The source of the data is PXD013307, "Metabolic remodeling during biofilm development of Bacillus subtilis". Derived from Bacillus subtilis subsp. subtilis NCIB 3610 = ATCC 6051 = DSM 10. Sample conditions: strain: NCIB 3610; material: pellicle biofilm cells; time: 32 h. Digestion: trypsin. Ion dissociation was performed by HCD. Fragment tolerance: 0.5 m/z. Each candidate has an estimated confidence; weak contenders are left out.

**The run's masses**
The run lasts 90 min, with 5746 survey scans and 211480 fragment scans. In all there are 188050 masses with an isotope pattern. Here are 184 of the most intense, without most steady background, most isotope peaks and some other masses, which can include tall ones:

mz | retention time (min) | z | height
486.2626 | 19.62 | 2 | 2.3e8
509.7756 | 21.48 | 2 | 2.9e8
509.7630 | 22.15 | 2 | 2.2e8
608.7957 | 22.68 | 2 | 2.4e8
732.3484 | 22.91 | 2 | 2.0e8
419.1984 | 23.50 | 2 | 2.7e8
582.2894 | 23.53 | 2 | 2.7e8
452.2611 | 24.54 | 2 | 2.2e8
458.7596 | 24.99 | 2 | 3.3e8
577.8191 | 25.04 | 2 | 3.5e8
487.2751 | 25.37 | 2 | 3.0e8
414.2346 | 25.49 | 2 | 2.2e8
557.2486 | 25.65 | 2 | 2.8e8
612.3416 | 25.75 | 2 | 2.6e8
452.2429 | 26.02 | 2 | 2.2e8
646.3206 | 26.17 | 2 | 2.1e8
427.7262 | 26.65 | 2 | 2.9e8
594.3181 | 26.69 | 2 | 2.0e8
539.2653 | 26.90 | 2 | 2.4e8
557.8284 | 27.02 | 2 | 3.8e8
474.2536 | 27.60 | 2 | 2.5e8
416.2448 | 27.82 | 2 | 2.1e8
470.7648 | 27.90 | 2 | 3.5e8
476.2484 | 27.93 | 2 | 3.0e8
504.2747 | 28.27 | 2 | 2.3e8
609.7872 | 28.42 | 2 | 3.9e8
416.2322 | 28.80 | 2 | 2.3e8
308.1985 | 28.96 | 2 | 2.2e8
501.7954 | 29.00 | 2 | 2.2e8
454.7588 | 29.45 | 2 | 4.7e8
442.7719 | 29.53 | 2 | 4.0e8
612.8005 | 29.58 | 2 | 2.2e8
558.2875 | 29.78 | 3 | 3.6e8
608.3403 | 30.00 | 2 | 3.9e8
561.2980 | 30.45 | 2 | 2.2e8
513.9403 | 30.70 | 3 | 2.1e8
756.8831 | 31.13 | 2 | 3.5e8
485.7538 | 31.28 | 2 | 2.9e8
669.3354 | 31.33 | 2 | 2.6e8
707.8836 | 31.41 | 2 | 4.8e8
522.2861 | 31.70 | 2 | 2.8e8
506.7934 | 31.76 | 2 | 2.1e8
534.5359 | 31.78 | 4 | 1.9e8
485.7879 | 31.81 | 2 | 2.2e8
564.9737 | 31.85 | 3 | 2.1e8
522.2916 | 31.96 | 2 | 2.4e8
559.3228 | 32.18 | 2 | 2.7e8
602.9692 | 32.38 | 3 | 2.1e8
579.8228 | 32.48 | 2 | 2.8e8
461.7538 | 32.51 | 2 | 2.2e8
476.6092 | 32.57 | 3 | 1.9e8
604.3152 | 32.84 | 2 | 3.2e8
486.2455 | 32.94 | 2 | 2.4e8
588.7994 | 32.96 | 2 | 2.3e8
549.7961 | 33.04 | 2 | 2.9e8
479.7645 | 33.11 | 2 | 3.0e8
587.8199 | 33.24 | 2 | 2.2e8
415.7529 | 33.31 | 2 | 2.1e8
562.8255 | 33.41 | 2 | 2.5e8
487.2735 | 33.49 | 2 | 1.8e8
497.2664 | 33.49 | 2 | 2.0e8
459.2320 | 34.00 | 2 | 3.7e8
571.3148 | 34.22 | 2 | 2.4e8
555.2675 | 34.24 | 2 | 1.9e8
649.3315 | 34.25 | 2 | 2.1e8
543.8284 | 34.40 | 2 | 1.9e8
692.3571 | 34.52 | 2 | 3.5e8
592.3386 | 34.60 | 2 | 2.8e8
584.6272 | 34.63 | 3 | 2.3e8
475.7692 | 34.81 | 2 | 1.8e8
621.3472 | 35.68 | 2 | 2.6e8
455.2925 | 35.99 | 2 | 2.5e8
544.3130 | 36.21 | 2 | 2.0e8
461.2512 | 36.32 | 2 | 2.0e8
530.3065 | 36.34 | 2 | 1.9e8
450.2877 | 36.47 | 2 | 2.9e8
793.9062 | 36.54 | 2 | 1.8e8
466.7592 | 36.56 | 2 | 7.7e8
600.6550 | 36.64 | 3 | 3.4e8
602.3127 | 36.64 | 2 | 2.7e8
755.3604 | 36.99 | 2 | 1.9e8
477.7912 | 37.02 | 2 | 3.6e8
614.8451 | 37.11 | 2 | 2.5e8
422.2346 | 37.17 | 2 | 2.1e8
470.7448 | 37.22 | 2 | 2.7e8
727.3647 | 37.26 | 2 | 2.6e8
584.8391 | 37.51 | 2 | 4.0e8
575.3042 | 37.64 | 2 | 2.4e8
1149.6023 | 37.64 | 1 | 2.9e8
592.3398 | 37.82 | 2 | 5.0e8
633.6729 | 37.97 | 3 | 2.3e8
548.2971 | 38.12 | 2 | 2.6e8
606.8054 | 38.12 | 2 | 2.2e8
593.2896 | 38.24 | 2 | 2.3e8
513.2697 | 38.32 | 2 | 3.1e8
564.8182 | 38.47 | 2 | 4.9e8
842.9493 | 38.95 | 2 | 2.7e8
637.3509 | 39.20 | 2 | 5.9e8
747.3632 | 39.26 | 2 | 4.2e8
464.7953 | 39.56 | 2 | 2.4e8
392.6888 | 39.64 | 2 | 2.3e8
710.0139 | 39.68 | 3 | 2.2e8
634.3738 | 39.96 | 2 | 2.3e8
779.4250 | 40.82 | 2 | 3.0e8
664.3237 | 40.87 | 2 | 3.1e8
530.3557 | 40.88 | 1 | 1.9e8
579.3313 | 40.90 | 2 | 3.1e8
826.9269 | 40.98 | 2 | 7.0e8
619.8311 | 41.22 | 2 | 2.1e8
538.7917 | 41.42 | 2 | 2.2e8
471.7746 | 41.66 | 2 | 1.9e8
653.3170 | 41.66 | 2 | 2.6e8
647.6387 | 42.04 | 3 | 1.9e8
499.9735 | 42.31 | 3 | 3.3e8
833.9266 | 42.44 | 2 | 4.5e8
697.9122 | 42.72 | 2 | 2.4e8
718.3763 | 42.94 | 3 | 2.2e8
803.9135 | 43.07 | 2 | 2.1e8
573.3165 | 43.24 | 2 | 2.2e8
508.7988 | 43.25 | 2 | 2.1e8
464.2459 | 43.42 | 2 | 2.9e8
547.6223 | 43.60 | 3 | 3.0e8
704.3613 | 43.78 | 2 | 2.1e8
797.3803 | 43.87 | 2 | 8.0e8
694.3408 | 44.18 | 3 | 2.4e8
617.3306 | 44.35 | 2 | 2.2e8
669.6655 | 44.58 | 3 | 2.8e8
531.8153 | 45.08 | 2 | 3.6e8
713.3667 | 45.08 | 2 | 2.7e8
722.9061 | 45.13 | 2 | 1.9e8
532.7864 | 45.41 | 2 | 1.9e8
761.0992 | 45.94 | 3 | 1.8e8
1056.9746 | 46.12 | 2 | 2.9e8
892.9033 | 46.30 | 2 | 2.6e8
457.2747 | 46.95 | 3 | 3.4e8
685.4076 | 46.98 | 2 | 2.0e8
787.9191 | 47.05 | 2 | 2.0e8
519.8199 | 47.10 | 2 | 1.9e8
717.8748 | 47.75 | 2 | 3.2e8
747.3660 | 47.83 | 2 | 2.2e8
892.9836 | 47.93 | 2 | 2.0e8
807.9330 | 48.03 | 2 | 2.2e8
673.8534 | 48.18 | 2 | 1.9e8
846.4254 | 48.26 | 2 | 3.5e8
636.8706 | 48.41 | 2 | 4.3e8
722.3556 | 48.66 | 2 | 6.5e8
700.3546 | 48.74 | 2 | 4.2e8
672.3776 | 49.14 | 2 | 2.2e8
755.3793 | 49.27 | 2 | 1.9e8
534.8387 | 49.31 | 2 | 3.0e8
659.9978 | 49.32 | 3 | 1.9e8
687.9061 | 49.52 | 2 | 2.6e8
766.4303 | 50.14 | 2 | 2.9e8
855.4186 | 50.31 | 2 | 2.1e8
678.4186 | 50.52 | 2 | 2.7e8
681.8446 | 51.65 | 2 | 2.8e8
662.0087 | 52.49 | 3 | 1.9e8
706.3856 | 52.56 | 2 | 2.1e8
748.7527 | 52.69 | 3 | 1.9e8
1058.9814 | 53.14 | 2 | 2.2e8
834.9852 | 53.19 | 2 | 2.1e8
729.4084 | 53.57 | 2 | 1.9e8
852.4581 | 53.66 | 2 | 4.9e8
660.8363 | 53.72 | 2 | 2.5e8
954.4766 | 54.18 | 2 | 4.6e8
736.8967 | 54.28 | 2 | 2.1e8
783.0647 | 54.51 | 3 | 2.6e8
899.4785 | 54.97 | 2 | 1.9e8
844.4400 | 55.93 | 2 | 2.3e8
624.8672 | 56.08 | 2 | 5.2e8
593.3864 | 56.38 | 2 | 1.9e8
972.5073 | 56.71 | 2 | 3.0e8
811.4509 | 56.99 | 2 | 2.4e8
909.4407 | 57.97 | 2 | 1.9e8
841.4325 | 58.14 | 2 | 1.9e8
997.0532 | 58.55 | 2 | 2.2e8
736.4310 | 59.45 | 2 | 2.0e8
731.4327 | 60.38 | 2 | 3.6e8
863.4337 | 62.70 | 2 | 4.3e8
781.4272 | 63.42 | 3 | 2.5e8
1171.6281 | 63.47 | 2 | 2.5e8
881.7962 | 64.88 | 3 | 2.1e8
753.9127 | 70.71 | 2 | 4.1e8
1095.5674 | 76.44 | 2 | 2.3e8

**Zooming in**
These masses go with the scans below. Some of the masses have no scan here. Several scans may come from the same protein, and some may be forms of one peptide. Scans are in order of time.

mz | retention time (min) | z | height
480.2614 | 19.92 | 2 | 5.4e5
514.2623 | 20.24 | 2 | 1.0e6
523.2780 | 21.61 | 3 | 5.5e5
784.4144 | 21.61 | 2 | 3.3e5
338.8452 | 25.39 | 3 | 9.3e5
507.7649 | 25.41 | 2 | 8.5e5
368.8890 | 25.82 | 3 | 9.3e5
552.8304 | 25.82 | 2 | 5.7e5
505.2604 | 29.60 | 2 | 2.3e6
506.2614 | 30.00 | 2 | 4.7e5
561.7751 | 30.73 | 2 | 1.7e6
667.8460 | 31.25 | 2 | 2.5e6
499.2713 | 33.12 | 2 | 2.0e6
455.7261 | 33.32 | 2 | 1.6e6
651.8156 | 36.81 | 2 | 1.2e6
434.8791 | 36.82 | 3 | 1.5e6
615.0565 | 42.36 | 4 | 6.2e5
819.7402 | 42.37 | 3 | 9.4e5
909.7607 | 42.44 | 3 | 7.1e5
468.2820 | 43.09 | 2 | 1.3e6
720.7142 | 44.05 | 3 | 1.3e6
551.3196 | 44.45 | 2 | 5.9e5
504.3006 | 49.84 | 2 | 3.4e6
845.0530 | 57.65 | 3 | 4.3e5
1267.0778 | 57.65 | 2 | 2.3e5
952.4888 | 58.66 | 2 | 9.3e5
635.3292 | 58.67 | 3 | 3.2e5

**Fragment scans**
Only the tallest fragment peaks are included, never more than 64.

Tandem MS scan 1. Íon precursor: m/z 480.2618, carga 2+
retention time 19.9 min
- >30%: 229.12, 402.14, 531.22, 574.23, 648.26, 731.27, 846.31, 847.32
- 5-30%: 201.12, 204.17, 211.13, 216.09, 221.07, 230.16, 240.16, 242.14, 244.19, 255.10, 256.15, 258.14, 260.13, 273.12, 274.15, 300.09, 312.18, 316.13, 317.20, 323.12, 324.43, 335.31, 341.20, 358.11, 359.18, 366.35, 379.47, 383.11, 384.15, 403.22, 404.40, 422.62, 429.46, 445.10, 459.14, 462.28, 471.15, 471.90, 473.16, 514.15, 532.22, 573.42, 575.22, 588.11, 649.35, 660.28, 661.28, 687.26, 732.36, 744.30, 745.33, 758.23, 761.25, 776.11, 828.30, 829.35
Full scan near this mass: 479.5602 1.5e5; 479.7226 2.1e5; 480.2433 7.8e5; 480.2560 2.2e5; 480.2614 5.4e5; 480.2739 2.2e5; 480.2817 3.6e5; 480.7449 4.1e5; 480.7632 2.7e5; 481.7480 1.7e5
Interpretation: TNGITAPSAK
Posterior probability: 0.90
Source protein: Polyketide synthase PksL (pksL, Q05470)
Interpreted peaks: 574.23 is y6, 402.14 is y4, 744.30 is y8, 273.12 is b3, 403.22 is y4 13C, 216.09 is b2, 471.15 is p-H2O 2+, 687.26 is y7, 575.22 is y6 13C, 473.16 is y5, 459.14 is a5, 745.33 is y8 13C, 256.15 is b3-NH3, 358.11 is a4, 255.10 is b3-H2O, 384.15 is y4-H2O

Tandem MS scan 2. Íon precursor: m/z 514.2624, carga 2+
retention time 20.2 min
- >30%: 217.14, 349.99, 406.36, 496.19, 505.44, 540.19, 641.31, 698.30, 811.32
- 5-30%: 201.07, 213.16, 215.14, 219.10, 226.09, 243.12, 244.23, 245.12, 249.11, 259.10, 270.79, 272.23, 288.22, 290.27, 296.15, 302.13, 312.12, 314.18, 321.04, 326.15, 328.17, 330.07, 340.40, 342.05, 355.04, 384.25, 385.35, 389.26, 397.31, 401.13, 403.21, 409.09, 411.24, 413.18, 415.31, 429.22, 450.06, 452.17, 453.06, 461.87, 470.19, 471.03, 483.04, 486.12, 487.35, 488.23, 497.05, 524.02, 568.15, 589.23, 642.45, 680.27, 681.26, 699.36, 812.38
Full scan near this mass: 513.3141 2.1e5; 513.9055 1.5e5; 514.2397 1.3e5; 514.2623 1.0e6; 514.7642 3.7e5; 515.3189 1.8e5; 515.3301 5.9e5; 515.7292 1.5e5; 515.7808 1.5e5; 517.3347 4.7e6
Interpretation: SELGTHLDR
Posterior probability: 0.99
Source protein: Polyketide synthase PksL (pksL, Q05470)
Interpreted peaks: 698.30 is y6, 217.14 is b2, 406.36 is y7 2+, 811.32 is y7, 505.44 is p-H2O 2+, 540.19 is y4, 349.99 is y6 2+, 641.31 is y5, 270.79 is y4 2+, 403.21 is y3, 699.36 is y6 13C, 290.27 is y2, 812.38 is y7 13C, 642.45 is y5 13C, 312.12 is b3-H2O, 330.07 is b3, 302.13 is a3, 488.23 is b5, 470.19 is b5-H2O

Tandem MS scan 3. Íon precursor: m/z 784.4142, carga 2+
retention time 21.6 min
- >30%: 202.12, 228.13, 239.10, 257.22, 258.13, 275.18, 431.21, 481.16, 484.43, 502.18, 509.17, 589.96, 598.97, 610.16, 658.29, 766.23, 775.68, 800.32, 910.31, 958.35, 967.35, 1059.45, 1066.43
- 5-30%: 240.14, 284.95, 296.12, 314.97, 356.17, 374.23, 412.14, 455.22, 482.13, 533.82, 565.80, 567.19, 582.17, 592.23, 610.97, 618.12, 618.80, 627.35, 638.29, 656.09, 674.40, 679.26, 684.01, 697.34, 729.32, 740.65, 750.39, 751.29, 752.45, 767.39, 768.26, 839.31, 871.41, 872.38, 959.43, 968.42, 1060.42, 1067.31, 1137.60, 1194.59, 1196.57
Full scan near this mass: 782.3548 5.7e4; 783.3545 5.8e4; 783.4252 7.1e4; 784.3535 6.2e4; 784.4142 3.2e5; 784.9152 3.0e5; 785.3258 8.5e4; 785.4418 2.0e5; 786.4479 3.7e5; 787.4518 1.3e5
Interpretation: SNIGHTSAAAGVAGVQK
Posterior probability: 0.99
Source protein: Polyketide synthase PksL (pksL, Q05470)
Interpreted peaks: 775.68 is p-H2O 2+, 1059.45 is y12, 502.18 is y5, 958.35 is y11, 202.12 is b2, 431.21 is y4, 275.18 is y2, 481.16 is a5, 509.17 is b5, 610.16 is b6, 800.32 is y9, 658.29 is y7, 598.97 is y13 2+, 967.35 is b11, 910.31 is b10, 1066.43 is b12, 1194.59 is b14, 356.17 is y3-H2O, 959.43 is y11 13C, 533.82 is b12 2+, 968.42 is b11 13C, 729.32 is y8, 592.23 is b6-H2O, 839.31 is b9, 1060.42 is y12 13C, 871.41 is y10, 374.23 is y3, 627.35 is y14 2+, 314.97 is b3, 684.01 is y15 2+, 1137.60 is b13, 610.97 is b6 13C, 872.38 is y10 13C, 1196.57 is y13, 679.26 is b7-H2O, 1067.31 is b12 13C, 697.34 is b7, 582.17 is a6

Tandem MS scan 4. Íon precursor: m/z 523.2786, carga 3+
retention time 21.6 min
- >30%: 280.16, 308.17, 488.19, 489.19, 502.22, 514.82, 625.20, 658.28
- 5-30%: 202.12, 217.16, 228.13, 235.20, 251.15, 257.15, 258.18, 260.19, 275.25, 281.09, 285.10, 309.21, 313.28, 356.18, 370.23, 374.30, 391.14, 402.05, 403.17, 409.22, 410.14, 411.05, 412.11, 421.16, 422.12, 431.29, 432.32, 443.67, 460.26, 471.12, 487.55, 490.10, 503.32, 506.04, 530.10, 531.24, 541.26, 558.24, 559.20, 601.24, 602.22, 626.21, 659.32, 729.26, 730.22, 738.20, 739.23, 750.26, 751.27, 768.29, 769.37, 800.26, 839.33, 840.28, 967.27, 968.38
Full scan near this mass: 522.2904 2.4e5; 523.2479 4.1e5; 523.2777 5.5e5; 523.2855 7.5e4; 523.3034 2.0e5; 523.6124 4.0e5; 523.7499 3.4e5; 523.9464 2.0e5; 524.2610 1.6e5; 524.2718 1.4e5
The same neutral mass as scan 3, in a different charge state and at about the same time. Shared peaks include that scan's b11, y2, y3, y4, y5, y7, y8 and y9.
Interpretation: SNIGHTSAAAGVAGVQK
Posterior probability: 0.99
Source protein: Polyketide synthase PksL (pksL, Q05470)
Interpreted peaks: 502.22 is y5, 658.28 is y7, 431.29 is y4, 258.18 is y2-NH3, 659.32 is y7 13C, 503.32 is y5 13C, 275.25 is y2, 839.33 is b9, 202.12 is b2, 729.26 is y8, 967.27 is b11, 768.29 is b8, 257.15 is y2-H2O, 840.28 is b9 13C, 601.24 is y6, 530.10 is y12 2+, 730.22 is y8 13C, 374.30 is y3, 432.32 is y4 13C, 800.26 is y9

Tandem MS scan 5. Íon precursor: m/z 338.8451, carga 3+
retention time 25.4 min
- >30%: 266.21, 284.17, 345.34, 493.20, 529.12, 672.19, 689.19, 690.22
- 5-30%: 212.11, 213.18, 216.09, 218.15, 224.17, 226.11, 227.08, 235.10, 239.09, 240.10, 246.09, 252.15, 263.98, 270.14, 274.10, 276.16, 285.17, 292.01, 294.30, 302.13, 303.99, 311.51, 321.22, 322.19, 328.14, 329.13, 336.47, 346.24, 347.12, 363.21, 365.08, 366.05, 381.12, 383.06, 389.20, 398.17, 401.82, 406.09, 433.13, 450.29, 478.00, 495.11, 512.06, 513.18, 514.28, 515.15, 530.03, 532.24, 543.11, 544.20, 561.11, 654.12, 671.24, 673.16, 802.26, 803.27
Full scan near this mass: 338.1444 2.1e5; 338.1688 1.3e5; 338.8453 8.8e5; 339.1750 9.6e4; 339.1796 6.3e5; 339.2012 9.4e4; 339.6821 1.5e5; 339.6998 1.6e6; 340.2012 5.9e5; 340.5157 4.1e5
Interpretation: VLLC[Carbamidomethyl]MNHK
Posterior probability: 0.99
Source protein: Polyketide synthase PksL (pksL, Q05470)
Interpreted peaks: 689.19 is y5, 529.12 is y4, 690.22 is y5 13C, 345.34 is y5 2+, 284.17 is y2, 266.21 is y2-H2O, 398.17 is y3, 401.82 is y6 2+, 802.26 is y6, 213.18 is b2, 530.03 is y4 13C, 803.27 is y6 13C

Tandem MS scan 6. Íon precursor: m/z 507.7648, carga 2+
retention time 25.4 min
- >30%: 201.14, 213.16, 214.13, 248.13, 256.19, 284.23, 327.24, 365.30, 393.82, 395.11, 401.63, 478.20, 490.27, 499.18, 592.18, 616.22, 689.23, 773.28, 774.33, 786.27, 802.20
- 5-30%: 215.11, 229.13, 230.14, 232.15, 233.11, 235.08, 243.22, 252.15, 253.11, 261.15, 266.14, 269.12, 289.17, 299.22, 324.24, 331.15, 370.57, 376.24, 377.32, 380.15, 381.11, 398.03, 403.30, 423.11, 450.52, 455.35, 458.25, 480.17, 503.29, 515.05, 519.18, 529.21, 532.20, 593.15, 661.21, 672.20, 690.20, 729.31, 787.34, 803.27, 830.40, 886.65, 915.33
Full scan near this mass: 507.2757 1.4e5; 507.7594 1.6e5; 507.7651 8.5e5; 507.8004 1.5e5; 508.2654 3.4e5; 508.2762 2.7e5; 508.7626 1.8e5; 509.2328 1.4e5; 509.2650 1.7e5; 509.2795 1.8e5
Same neutral mass as scan 5, in a different charge state and at about the same time. Recurring here: that scan's b2, y2, y3, y4, y5, y6 and y6 2+.
Interpretation: VLLC[Carbamidomethyl]MNHK
Posterior probability: 0.99
Source protein: Polyketide synthase PksL (pksL, Q05470)
Interpreted peaks: 802.20 is y6, 689.23 is y5, 213.16 is b2, 401.63 is y6 2+, 284.23 is y2, 803.27 is y6 13C, 458.25 is y7 2+ or a4, 529.21 is y4, 398.03 is y3, 915.33 is y7, 380.15 is y3-H2O, 672.20 is y5-NH3, 690.20 is y5 13C, 266.14 is y2-H2O

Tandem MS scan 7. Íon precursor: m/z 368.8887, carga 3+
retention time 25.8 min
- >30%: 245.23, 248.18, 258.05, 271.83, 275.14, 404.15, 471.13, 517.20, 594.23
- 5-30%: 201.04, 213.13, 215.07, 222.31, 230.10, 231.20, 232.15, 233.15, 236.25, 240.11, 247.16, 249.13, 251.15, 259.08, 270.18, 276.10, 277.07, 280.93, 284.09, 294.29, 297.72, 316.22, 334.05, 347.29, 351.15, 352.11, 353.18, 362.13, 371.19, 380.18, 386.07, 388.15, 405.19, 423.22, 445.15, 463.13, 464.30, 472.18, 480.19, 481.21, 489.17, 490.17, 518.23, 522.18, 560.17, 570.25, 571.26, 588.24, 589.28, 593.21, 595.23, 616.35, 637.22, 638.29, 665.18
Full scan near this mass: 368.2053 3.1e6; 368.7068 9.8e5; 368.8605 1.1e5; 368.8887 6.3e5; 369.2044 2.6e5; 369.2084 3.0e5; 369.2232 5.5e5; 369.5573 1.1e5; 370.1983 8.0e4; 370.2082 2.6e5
Interpretation: HHLTVLGVTK
Posterior probability: 0.99
Source protein: Polyketide synthase PksL (pksL, Q05470)
Interpreted peaks: 404.15 is y4, 248.18 is y2, 275.14 is b2, 471.13 is b4-H2O, 517.20 is y5, 245.23 is b4 2+, 489.17 is b4, 351.15 is b6 2+, 230.10 is y2-H2O, 405.19 is y4 13C, 588.24 is b5, 388.15 is b3, 518.23 is y5 13C, 472.18 is b4-H2O 13C, 616.35 is y6, 490.17 is b4 13C, 589.28 is b5 13C

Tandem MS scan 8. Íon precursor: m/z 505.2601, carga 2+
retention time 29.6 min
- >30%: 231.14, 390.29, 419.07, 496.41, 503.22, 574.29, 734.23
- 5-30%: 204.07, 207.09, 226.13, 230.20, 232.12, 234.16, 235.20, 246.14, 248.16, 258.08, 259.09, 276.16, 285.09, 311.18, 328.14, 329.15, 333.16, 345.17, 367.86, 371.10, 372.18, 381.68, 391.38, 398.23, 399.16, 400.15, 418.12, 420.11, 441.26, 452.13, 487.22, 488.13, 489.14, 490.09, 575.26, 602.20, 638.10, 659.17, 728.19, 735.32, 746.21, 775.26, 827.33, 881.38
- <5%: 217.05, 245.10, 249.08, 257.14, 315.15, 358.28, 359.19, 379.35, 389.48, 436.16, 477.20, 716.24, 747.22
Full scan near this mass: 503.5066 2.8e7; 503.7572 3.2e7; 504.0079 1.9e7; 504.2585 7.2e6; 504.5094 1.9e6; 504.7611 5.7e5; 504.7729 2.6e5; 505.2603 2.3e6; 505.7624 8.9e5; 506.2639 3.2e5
Interpretation: QFC[Carbamidomethyl]AIGSVK
Posterior probability: 0.99
Source protein: Polyketide synthase PksL (pksL, Q05470) (or a close relative)
Interpreted peaks: 496.41 is p-H2O 2+, 390.29 is y4, 734.23 is y7, 574.29 is y6, 419.07 is b3-NH3, 503.22 is y5, 248.16 is a2, 259.09 is b2-NH3, 489.14 is b4-H2O, 258.08 is b2-H2O, 246.14 is y2, 575.26 is y6 13C, 372.18 is y4-H2O, 735.32 is y7 13C, 391.38 is y4 13C, 746.21 is b7-H2O, 276.16 is b2, 333.16 is y3, 367.86 is y7 2+, 659.17 is b6-H2O, 602.20 is b5-H2O, 881.38 is y8, 418.12 is b3-H2O, 420.11 is b3-NH3 13C, 441.26 is y8 2+, 315.15 is y3-H2O, 436.16 is b3, 716.24 is y7-H2O

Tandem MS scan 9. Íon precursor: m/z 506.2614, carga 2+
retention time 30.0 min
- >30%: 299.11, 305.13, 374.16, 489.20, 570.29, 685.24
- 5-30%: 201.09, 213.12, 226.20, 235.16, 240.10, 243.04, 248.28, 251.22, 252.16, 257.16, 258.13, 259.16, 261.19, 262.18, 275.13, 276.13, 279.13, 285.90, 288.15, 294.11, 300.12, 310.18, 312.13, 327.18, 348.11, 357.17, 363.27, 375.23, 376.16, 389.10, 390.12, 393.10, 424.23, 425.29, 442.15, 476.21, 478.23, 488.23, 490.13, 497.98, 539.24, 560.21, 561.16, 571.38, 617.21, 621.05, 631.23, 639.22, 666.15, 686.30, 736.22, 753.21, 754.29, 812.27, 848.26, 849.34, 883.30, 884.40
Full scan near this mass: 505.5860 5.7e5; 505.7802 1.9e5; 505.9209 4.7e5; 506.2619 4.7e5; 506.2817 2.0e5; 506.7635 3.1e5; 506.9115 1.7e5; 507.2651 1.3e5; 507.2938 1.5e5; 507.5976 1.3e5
Interpretation: YYDPVLNK
Posterior probability: 0.99
Source protein: Polyketide synthase PksL (pksL, Q05470)
Interpreted peaks: 299.11 is a2, 570.29 is y5, 685.24 is y6, 374.16 is y3, 261.19 is y2, 442.15 is b3, 848.26 is y7 or b7-NH3, 327.18 is b2, 571.38 is y5 13C, 686.30 is y6 13C, 285.90 is y5 2+, 357.17 is y3-NH3, 375.23 is y3 13C, 424.23 is b3-H2O, 243.04 is y2-H2O, 539.24 is b4

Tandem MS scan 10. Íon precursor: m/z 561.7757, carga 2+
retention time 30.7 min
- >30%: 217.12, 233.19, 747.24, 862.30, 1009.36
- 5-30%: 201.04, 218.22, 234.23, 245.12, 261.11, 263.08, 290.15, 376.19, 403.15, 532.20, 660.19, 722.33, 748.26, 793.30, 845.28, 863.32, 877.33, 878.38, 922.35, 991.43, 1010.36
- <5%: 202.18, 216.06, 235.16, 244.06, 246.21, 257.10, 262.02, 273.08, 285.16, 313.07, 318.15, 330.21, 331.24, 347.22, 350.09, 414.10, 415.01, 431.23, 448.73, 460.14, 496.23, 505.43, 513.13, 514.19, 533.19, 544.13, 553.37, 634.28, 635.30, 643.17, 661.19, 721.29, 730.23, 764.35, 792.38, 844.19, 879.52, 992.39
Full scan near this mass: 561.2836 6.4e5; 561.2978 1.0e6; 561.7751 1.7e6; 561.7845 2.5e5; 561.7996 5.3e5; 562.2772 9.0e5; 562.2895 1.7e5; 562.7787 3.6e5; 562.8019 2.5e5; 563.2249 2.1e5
Interpretation: IFDSQELDR
Posterior probability: 0.99
Source protein: Polyketide synthase PksL (pksL, Q05470)
Interpreted peaks: 862.30 is y7, 233.19 is a2, 1009.36 is y8, 747.24 is y6, 863.32 is y7 13C, 1010.36 is y8 13C, 532.20 is y4, 748.26 is y6 13C, 261.11 is b2, 403.15 is y3, 660.19 is y5, 376.19 is b3, 290.15 is y2, 845.28 is y7-NH3, 991.43 is y8-H2O, 514.19 is y4-H2O, 533.19 is y4 13C, 730.23 is y6-NH3, 661.19 is y5 13C, 273.08 is y2-NH3

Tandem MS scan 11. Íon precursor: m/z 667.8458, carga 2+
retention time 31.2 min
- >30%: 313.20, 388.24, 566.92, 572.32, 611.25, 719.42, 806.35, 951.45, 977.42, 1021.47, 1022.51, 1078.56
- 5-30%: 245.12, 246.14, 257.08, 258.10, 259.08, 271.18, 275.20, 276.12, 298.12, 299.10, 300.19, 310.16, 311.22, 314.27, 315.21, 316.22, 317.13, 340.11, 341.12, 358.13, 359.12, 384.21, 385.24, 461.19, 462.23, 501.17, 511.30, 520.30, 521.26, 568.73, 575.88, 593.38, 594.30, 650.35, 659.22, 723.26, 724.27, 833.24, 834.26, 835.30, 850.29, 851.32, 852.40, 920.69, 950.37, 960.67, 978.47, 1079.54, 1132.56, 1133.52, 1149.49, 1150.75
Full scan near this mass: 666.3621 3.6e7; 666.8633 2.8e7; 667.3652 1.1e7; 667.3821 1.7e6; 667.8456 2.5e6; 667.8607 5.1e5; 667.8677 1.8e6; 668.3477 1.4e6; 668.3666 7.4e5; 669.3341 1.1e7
Interpretation: ANATGNSFAIAAAR
Posterior probability: 0.99
Source protein: Polyketide synthase PksL (pksL, Q05470)
Interpreted peaks: 977.42 is y10, 572.32 is y6, 388.24 is y4, 1078.56 is y11, 806.35 is y8, 719.42 is y7, 257.08 is b3, 299.10 is y3-H2O, 1149.49 is y12, 978.47 is y10 13C, 358.13 is b4, 501.17 is a6 or y5, 1079.54 is y11 13C, 834.26 is b9, 317.13 is y3, 341.12 is b4-NH3, 246.14 is y2, 1132.56 is y12-NH3 or a13, 340.11 is b4-H2O

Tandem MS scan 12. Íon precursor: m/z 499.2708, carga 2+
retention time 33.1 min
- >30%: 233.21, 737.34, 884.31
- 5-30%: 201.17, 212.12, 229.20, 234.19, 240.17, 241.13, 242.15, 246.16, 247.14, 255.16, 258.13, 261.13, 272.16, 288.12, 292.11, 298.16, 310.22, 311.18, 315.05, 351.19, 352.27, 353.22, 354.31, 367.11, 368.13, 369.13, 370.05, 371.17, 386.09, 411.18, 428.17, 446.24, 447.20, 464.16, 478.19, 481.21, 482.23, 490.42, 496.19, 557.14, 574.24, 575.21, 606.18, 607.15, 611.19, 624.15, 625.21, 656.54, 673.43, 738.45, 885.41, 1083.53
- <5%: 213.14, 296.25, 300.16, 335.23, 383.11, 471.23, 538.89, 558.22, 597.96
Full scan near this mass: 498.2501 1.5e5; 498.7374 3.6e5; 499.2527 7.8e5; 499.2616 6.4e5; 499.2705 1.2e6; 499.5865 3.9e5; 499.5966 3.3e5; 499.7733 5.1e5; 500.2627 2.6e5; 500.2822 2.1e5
Interpretation: IFLQEGYK
Posterior probability: 0.95
Source protein: Polyketide synthase PksL (pksL, Q05470)
Interpreted peaks: 737.34 is y6, 233.21 is a2, 884.31 is y7, 738.45 is y6 13C, 261.13 is b2, 367.11 is y3, 310.22 is y2, 885.41 is y7 13C, 496.19 is y4, 624.15 is y5, 607.15 is y5-NH3, 490.42 is p-H2O 2+, 369.13 is y6 2+, 478.19 is y4-H2O, 368.13 is y3 13C, 292.11 is y2-H2O, 625.21 is y5 13C, 606.18 is y5-H2O

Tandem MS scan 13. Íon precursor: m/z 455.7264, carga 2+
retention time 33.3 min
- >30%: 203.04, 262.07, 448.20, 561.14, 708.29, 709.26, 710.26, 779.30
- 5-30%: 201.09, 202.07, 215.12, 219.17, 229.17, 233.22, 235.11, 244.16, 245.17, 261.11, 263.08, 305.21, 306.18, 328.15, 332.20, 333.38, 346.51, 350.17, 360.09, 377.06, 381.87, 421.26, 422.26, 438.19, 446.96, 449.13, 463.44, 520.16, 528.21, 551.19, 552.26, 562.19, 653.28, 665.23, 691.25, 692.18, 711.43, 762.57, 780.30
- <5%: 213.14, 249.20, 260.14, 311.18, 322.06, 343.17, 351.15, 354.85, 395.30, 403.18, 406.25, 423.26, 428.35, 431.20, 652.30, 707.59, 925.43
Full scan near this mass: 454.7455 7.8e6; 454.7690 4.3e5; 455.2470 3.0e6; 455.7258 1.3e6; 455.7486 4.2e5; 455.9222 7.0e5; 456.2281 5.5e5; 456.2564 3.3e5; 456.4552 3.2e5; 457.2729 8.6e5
Interpretation: MAFLADSR
Posterior probability: 0.99
Source protein: Polyketide synthase PksL (pksL, Q05470)
Interpreted peaks: 262.07 is y2, 708.29 is y6, 448.20 is y4, 561.14 is y5, 779.30 is y7, 203.04 is b2, 350.17 is b3, 780.30 is y7 13C, 377.06 is y3, 562.19 is y5 13C, 244.16 is y2-H2O, 691.25 is y6-NH3, 360.09 is y3-NH3, 449.13 is y4 13C, 332.20 is b3-H2O, 351.15 is b3 13C, 431.20 is y4-NH3, 322.06 is a3

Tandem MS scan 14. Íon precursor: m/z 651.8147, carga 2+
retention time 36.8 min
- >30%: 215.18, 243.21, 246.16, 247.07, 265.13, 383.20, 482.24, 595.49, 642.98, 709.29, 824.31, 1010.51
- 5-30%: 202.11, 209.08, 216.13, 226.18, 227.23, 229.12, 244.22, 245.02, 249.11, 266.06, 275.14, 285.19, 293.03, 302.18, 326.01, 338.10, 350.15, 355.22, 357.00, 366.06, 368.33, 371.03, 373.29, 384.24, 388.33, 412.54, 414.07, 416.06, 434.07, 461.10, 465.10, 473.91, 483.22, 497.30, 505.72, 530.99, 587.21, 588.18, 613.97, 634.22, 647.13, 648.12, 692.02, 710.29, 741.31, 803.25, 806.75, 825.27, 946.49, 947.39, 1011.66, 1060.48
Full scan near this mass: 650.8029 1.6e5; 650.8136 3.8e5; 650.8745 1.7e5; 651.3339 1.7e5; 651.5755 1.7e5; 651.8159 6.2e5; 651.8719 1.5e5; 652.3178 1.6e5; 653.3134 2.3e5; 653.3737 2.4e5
Interpretation: EYWDNLVHAR
Posterior probability: 0.99
Source protein: Polyketide synthase PksL (pksL, Q05470)
Interpreted peaks: 265.13 is a2, 383.20 is y3, 824.31 is y7, 482.24 is y4, 1010.51 is y8, 709.29 is y6, 595.49 is y5, 642.98 is p-H2O 2+, 246.16 is y2, 505.72 is y8 2+, 825.27 is y7 13C, 1011.66 is y8 13C, 461.10 is b3-H2O, 710.29 is y6 13C, 275.14 is b2-H2O, 483.22 is y4 13C, 355.22 is y6 2+, 293.03 is b2, 384.24 is y3 13C, 803.25 is b6-H2O, 229.12 is y2-NH3

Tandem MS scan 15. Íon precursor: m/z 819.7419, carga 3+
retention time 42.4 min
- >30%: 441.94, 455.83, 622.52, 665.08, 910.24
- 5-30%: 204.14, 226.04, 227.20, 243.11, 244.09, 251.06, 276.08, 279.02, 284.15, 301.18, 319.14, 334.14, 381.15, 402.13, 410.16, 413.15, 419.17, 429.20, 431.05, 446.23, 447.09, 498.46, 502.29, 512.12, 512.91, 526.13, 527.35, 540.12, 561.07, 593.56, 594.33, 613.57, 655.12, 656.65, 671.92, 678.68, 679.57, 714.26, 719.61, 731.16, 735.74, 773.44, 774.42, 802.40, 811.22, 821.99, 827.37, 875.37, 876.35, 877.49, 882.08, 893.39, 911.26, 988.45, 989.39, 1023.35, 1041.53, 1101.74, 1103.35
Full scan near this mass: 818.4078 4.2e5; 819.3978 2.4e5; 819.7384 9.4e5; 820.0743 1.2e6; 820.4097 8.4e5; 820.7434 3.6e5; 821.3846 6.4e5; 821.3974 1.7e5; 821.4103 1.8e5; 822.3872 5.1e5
Interpretation: DAEADRDHIYGIIIGSGINQDGK
Posterior probability: 0.99
Source protein: Polyketide synthase PksL (pksL, Q05470)
Interpreted peaks: 622.52 is b11 2+, 455.83 is b8 2+, 910.24 is b8, 875.37 is y9, 988.45 is y10, 911.26 is b8 13C, 512.12 is b9 2+, 561.07 is y5, 678.68 is b12 2+, 319.14 is y3, 447.09 is y4, 773.44 is b7, 1101.74 is y11, 593.56 is b10 2+, 876.35 is y9 13C, 731.16 is y7, 429.20 is y4-H2O, 301.18 is y3-H2O, 204.14 is y2, 1023.35 is b9, 989.39 is y10 13C, 502.29 is b5, 714.26 is y7-NH3, 893.39 is b8-NH3

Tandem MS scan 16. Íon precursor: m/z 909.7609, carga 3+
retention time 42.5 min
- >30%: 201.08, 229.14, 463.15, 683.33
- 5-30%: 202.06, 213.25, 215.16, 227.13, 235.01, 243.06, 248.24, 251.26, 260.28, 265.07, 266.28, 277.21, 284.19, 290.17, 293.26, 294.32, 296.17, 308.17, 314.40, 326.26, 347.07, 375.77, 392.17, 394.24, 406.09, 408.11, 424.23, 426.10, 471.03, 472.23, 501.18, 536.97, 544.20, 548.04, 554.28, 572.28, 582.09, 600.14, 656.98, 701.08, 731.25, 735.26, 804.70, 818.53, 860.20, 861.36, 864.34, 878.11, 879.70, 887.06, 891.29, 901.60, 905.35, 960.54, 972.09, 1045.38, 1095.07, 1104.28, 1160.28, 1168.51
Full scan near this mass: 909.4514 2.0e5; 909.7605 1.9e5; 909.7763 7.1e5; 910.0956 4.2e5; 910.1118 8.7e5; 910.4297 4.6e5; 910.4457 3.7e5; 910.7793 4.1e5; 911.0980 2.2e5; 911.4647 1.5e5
Interpretation: DIYETYGIHPESISYVEMHGTGTK
Posterior probability: 0.99
Source protein: Polyketide synthase PksL (pksL, Q05470)
Interpreted peaks: 201.08 is a2, 229.14 is b2, 463.15 is y5, 1104.28 is y20 2+ or y10-H2O, 392.17 is b3, 860.20 is y8, 600.14 is y6, 972.09 is y18 2+, 731.25 is y7, 818.53 is y15 2+, 887.06 is y16 2+, 1168.51 is y21 2+, 248.24 is y2, 406.09 is y4, 1095.07 is y20-H2O 2+, 861.36 is y8 13C

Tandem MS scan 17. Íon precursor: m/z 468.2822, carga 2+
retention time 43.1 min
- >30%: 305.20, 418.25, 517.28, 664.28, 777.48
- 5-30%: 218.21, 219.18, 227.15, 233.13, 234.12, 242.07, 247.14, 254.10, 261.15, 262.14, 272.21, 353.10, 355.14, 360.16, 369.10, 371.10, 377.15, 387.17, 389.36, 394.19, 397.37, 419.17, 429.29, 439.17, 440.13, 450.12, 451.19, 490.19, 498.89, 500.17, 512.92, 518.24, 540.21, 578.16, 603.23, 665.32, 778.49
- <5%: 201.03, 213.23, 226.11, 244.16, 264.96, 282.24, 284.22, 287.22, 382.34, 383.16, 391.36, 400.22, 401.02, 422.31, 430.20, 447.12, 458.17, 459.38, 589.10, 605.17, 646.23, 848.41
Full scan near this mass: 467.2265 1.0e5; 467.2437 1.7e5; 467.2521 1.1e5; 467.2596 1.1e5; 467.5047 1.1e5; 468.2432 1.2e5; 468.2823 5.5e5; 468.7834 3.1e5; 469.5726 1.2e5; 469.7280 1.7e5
Interpretation: SALFVLSAK
Posterior probability: 0.99
Source protein: Polyketide synthase PksL (pksL, Q05470)
Interpreted peaks: 664.28 is y6, 517.28 is y5, 777.48 is y7, 305.20 is y3, 418.25 is y4, 665.32 is y6 13C, 272.21 is b3, 778.49 is y7 13C, 218.21 is y2, 254.10 is b3-H2O, 287.22 is y3-H2O, 244.16 is a3, 400.22 is y4-H2O

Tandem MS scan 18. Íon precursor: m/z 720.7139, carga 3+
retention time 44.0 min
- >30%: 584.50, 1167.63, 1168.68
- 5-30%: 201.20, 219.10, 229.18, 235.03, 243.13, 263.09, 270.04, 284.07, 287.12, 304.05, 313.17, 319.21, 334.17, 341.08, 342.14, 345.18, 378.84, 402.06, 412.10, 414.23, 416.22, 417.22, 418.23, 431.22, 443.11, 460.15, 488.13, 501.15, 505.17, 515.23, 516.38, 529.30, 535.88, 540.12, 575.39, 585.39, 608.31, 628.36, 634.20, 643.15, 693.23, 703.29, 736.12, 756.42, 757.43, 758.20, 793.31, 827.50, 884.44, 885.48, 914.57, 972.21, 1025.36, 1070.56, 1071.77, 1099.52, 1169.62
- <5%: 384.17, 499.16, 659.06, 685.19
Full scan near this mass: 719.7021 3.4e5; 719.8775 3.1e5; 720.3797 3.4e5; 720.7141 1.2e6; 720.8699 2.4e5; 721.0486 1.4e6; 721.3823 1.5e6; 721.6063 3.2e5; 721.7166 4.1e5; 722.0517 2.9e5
Interpretation: AFDNGANGFVPGEGAGALVLKR
Posterior probability: 0.99
Source protein: Polyketide synthase PksL (pksL, Q05470)
Interpreted peaks: 584.50 is y12 2+, 1167.63 is y12, 1168.68 is y12 13C, 884.44 is y9, 634.20 is y13 2+, 756.42 is y7, 219.10 is b2, 885.48 is y9 13C, 628.36 is y5, 515.23 is y4, 793.31 is y16 2+, 703.29 is b15 2+, 1070.56 is y11, 488.13 is b5-NH3, 416.22 is y3, 757.43 is y7 13C, 575.39 is y12-H2O 2+, 535.88 is y11 2+, 334.17 is b3, 414.23 is y8 2+, 505.17 is b5, 827.50 is y8, 378.84 is y7 2+

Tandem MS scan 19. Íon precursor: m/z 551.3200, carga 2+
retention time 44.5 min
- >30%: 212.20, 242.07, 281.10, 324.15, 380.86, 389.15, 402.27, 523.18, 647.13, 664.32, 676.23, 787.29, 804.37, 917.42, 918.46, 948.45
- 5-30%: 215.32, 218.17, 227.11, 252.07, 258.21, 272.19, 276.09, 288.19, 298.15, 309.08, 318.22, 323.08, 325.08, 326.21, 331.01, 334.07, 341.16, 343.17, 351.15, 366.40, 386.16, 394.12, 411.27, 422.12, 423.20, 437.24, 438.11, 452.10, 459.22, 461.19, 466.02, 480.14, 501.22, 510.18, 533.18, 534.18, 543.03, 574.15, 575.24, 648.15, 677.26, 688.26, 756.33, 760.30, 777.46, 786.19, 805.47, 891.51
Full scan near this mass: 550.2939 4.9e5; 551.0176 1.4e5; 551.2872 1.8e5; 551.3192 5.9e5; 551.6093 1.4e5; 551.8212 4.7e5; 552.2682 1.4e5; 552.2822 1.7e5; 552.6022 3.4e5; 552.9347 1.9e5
Interpretation: ALLQTWIEK
Posterior probability: 0.99
Source protein: Polyketide synthase PksL (pksL, Q05470)
Interpreted peaks: 917.42 is y7, 804.37 is y6, 676.23 is y5, 918.46 is y7 13C, 389.15 is y3, 288.19 is y4 2+, 575.24 is y4, 276.09 is y2, 805.47 is y6 13C, 677.26 is y5 13C, 298.15 is b3, 459.22 is y7 2+, 510.18 is b5-NH3

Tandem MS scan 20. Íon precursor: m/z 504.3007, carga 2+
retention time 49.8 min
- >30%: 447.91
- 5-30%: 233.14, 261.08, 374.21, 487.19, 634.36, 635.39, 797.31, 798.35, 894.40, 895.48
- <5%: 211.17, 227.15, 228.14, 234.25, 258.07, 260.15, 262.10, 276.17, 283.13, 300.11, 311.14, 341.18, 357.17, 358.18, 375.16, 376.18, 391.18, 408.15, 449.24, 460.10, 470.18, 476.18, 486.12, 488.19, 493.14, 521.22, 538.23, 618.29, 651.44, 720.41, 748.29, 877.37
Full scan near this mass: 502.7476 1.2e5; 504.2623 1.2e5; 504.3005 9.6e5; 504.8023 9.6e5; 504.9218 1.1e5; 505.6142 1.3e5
Interpretation: IPYFLNLK
Posterior probability: 0.99
Source protein: Polyketide synthase PksL (pksL, Q05470)
Interpreted peaks: 447.91 is y7 2+, 634.36 is y5 or b5, 797.31 is y6, 894.40 is y7, 798.35 is y6 13C, 487.19 is y4, 895.48 is y7 13C, 211.17 is b2, 748.29 is b6, 260.15 is y2, 488.19 is y4 13C, 521.22 is b4

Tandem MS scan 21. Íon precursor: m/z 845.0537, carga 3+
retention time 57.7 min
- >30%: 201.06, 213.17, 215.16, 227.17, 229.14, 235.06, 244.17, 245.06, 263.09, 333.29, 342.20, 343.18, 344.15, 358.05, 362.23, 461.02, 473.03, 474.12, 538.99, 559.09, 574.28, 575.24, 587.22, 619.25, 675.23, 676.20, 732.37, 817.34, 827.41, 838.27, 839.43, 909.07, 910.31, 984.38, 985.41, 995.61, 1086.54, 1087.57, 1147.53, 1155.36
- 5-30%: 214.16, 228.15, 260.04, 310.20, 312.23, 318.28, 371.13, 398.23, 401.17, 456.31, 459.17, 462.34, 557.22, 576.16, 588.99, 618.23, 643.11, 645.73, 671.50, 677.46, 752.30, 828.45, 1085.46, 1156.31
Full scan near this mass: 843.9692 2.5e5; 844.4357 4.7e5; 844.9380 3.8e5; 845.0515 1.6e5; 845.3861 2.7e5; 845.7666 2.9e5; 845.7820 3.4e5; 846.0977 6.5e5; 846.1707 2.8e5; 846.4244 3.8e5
Interpretation: DFVTSNEDIDLEDMAYTLQTGR
Posterior probability: 0.90
Source protein: Polyketide synthase PksL (pksL, Q05470)
Interpreted peaks: 675.23 is y6, 574.28 is y5, 838.27 is y7, 263.09 is b2, 235.06 is a2, 839.43 is y7 13C, 1086.54 is y19 2+, 362.23 is b3, 575.24 is y5 13C, 1155.36 is y10, 461.02 is y4, 676.20 is y6 13C, 333.29 is y3, 643.11 is y11 2+, 557.22 is y5-NH3, 1156.31 is y10 13C

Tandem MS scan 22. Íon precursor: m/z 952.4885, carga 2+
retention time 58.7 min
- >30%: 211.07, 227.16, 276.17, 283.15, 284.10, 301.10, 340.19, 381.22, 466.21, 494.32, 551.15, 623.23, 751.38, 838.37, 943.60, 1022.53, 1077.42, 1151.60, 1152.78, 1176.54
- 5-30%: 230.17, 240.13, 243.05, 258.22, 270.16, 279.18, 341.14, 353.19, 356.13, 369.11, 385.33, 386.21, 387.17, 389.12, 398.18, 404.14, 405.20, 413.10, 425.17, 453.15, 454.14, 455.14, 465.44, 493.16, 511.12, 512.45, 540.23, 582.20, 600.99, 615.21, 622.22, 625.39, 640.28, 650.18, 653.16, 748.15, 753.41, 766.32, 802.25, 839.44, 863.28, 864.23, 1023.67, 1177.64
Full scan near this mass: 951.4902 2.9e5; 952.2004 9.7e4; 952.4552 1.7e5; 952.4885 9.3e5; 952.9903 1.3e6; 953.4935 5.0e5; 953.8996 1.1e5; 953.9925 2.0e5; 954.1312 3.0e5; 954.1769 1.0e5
Interpretation: QGDPIELEALSTVFQEK
Posterior probability: 0.99
Source protein: Polyketide synthase PksL (pksL, Q05470)
Interpreted peaks: 551.15 is y4, 1151.60 is y10, 838.37 is y7, 1022.53 is y9, 381.22 is b4-NH3, 943.60 is p-H2O 2+, 283.15 is b3-H2O, 301.10 is b3, 276.17 is y2, 623.23 is b6-NH3, 1152.78 is y10 13C, 751.38 is y6, 387.17 is y3-NH3, 640.28 is b6, 1023.67 is y9 13C, 753.41 is b7, 839.44 is y7 13C, 404.14 is y3, 386.21 is y3-H2O, 398.18 is b4, 622.22 is b6-H2O, 511.12 is b5, 493.16 is b5-H2O

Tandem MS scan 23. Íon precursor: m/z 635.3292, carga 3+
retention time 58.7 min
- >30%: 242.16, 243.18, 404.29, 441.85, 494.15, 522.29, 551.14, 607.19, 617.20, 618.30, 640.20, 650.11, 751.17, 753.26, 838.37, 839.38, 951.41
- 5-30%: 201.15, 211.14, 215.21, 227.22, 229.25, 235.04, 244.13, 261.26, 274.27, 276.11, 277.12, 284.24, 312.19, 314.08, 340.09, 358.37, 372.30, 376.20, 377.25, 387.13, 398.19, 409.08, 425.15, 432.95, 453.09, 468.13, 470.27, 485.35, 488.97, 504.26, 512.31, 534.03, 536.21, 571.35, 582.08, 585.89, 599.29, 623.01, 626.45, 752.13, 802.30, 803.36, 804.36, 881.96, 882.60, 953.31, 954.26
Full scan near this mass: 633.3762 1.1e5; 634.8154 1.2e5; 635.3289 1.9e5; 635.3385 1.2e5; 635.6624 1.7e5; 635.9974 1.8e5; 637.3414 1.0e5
The same neutral mass as scan 22, at another charge and at about the same time. The peaks in common include scan 22's b4, b6, b7, y2, y3, y4 and y7.
Interpretation: QGDPIELEALSTVFQEK
Posterior probability: 0.99
Source protein: Polyketide synthase PksL (pksL, Q05470)
Interpreted peaks: 838.37 is y7, 640.20 is b6, 551.14 is y4, 441.85 is b8 2+, 751.17 is y6 or b14 2+, 753.26 is b7, 650.11 is y5, 494.15 is b5-NH3, 839.38 is y7 13C, 404.29 is y3, 951.41 is y8, 953.31 is b9, 276.11 is y2, 802.30 is y14 2+, 387.13 is y3-NH3, 376.20 is y6 2+, 398.19 is b4

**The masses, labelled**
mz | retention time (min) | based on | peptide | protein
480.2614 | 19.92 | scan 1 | TNGITAPSAK | pksL
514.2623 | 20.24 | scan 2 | SELGTHLDR | pksL
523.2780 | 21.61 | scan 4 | SNIGHTSAAAGVAGVQK | pksL
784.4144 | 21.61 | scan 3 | SNIGHTSAAAGVAGVQK | pksL
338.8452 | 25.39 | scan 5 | VLLC[Carbamidomethyl]MNHK | pksL
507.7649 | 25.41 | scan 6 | VLLC[Carbamidomethyl]MNHK | pksL
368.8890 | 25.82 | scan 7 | HHLTVLGVTK | pksL
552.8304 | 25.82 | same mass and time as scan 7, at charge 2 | HHLTVLGVTK | pksL
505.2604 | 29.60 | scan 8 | QFC[Carbamidomethyl]AIGSVK | pksL (or a close relative)
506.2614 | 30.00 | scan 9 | YYDPVLNK | pksL
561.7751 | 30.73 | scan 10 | IFDSQELDR | pksL
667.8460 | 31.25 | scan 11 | ANATGNSFAIAAAR | pksL
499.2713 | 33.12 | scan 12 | IFLQEGYK | pksL
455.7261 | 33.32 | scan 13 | MAFLADSR | pksL
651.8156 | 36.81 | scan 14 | EYWDNLVHAR | pksL
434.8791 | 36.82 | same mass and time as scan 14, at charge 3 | EYWDNLVHAR | pksL
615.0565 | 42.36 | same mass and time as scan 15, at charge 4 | DAEADRDHIYGIIIGSGINQDGK | pksL
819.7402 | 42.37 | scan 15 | DAEADRDHIYGIIIGSGINQDGK | pksL
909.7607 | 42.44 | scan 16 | DIYETYGIHPESISYVEMHGTGTK | pksL
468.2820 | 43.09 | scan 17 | SALFVLSAK | pksL
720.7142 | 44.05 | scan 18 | AFDNGANGFVPGEGAGALVLKR | pksL
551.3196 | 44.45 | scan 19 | ALLQTWIEK | pksL
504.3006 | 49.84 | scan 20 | IPYFLNLK | pksL
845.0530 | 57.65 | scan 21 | DFVTSNEDIDLEDMAYTLQTGR | pksL
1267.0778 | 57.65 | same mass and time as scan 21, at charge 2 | DFVTSNEDIDLEDMAYTLQTGR | pksL
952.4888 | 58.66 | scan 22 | QGDPIELEALSTVFQEK | pksL
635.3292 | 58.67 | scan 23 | QGDPIELEALSTVFQEK | pksL

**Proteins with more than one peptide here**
- Scans 1, 2, 3, 4, 5, 6, 7, 8, 9, 10, 11, 12, 13, 14, 15, 16, 17, 18, 19, 20, 21, 22 and 23: 20 peptides of Polyketide synthase PksL (pksL, Q05470). These scans cover residues 2813-2821, 2893-2902, 2918-2925, 2964-2971, 3009-3030, 3093-3114, 3117-3149, 3157-3197, 3202-3235, 3310-3318, 3332-3353, 3360-3367, 3409-3417, 3530-3538 and 3582-3591 of its 4538 residues. 1 of the peptides could also come from a close relative.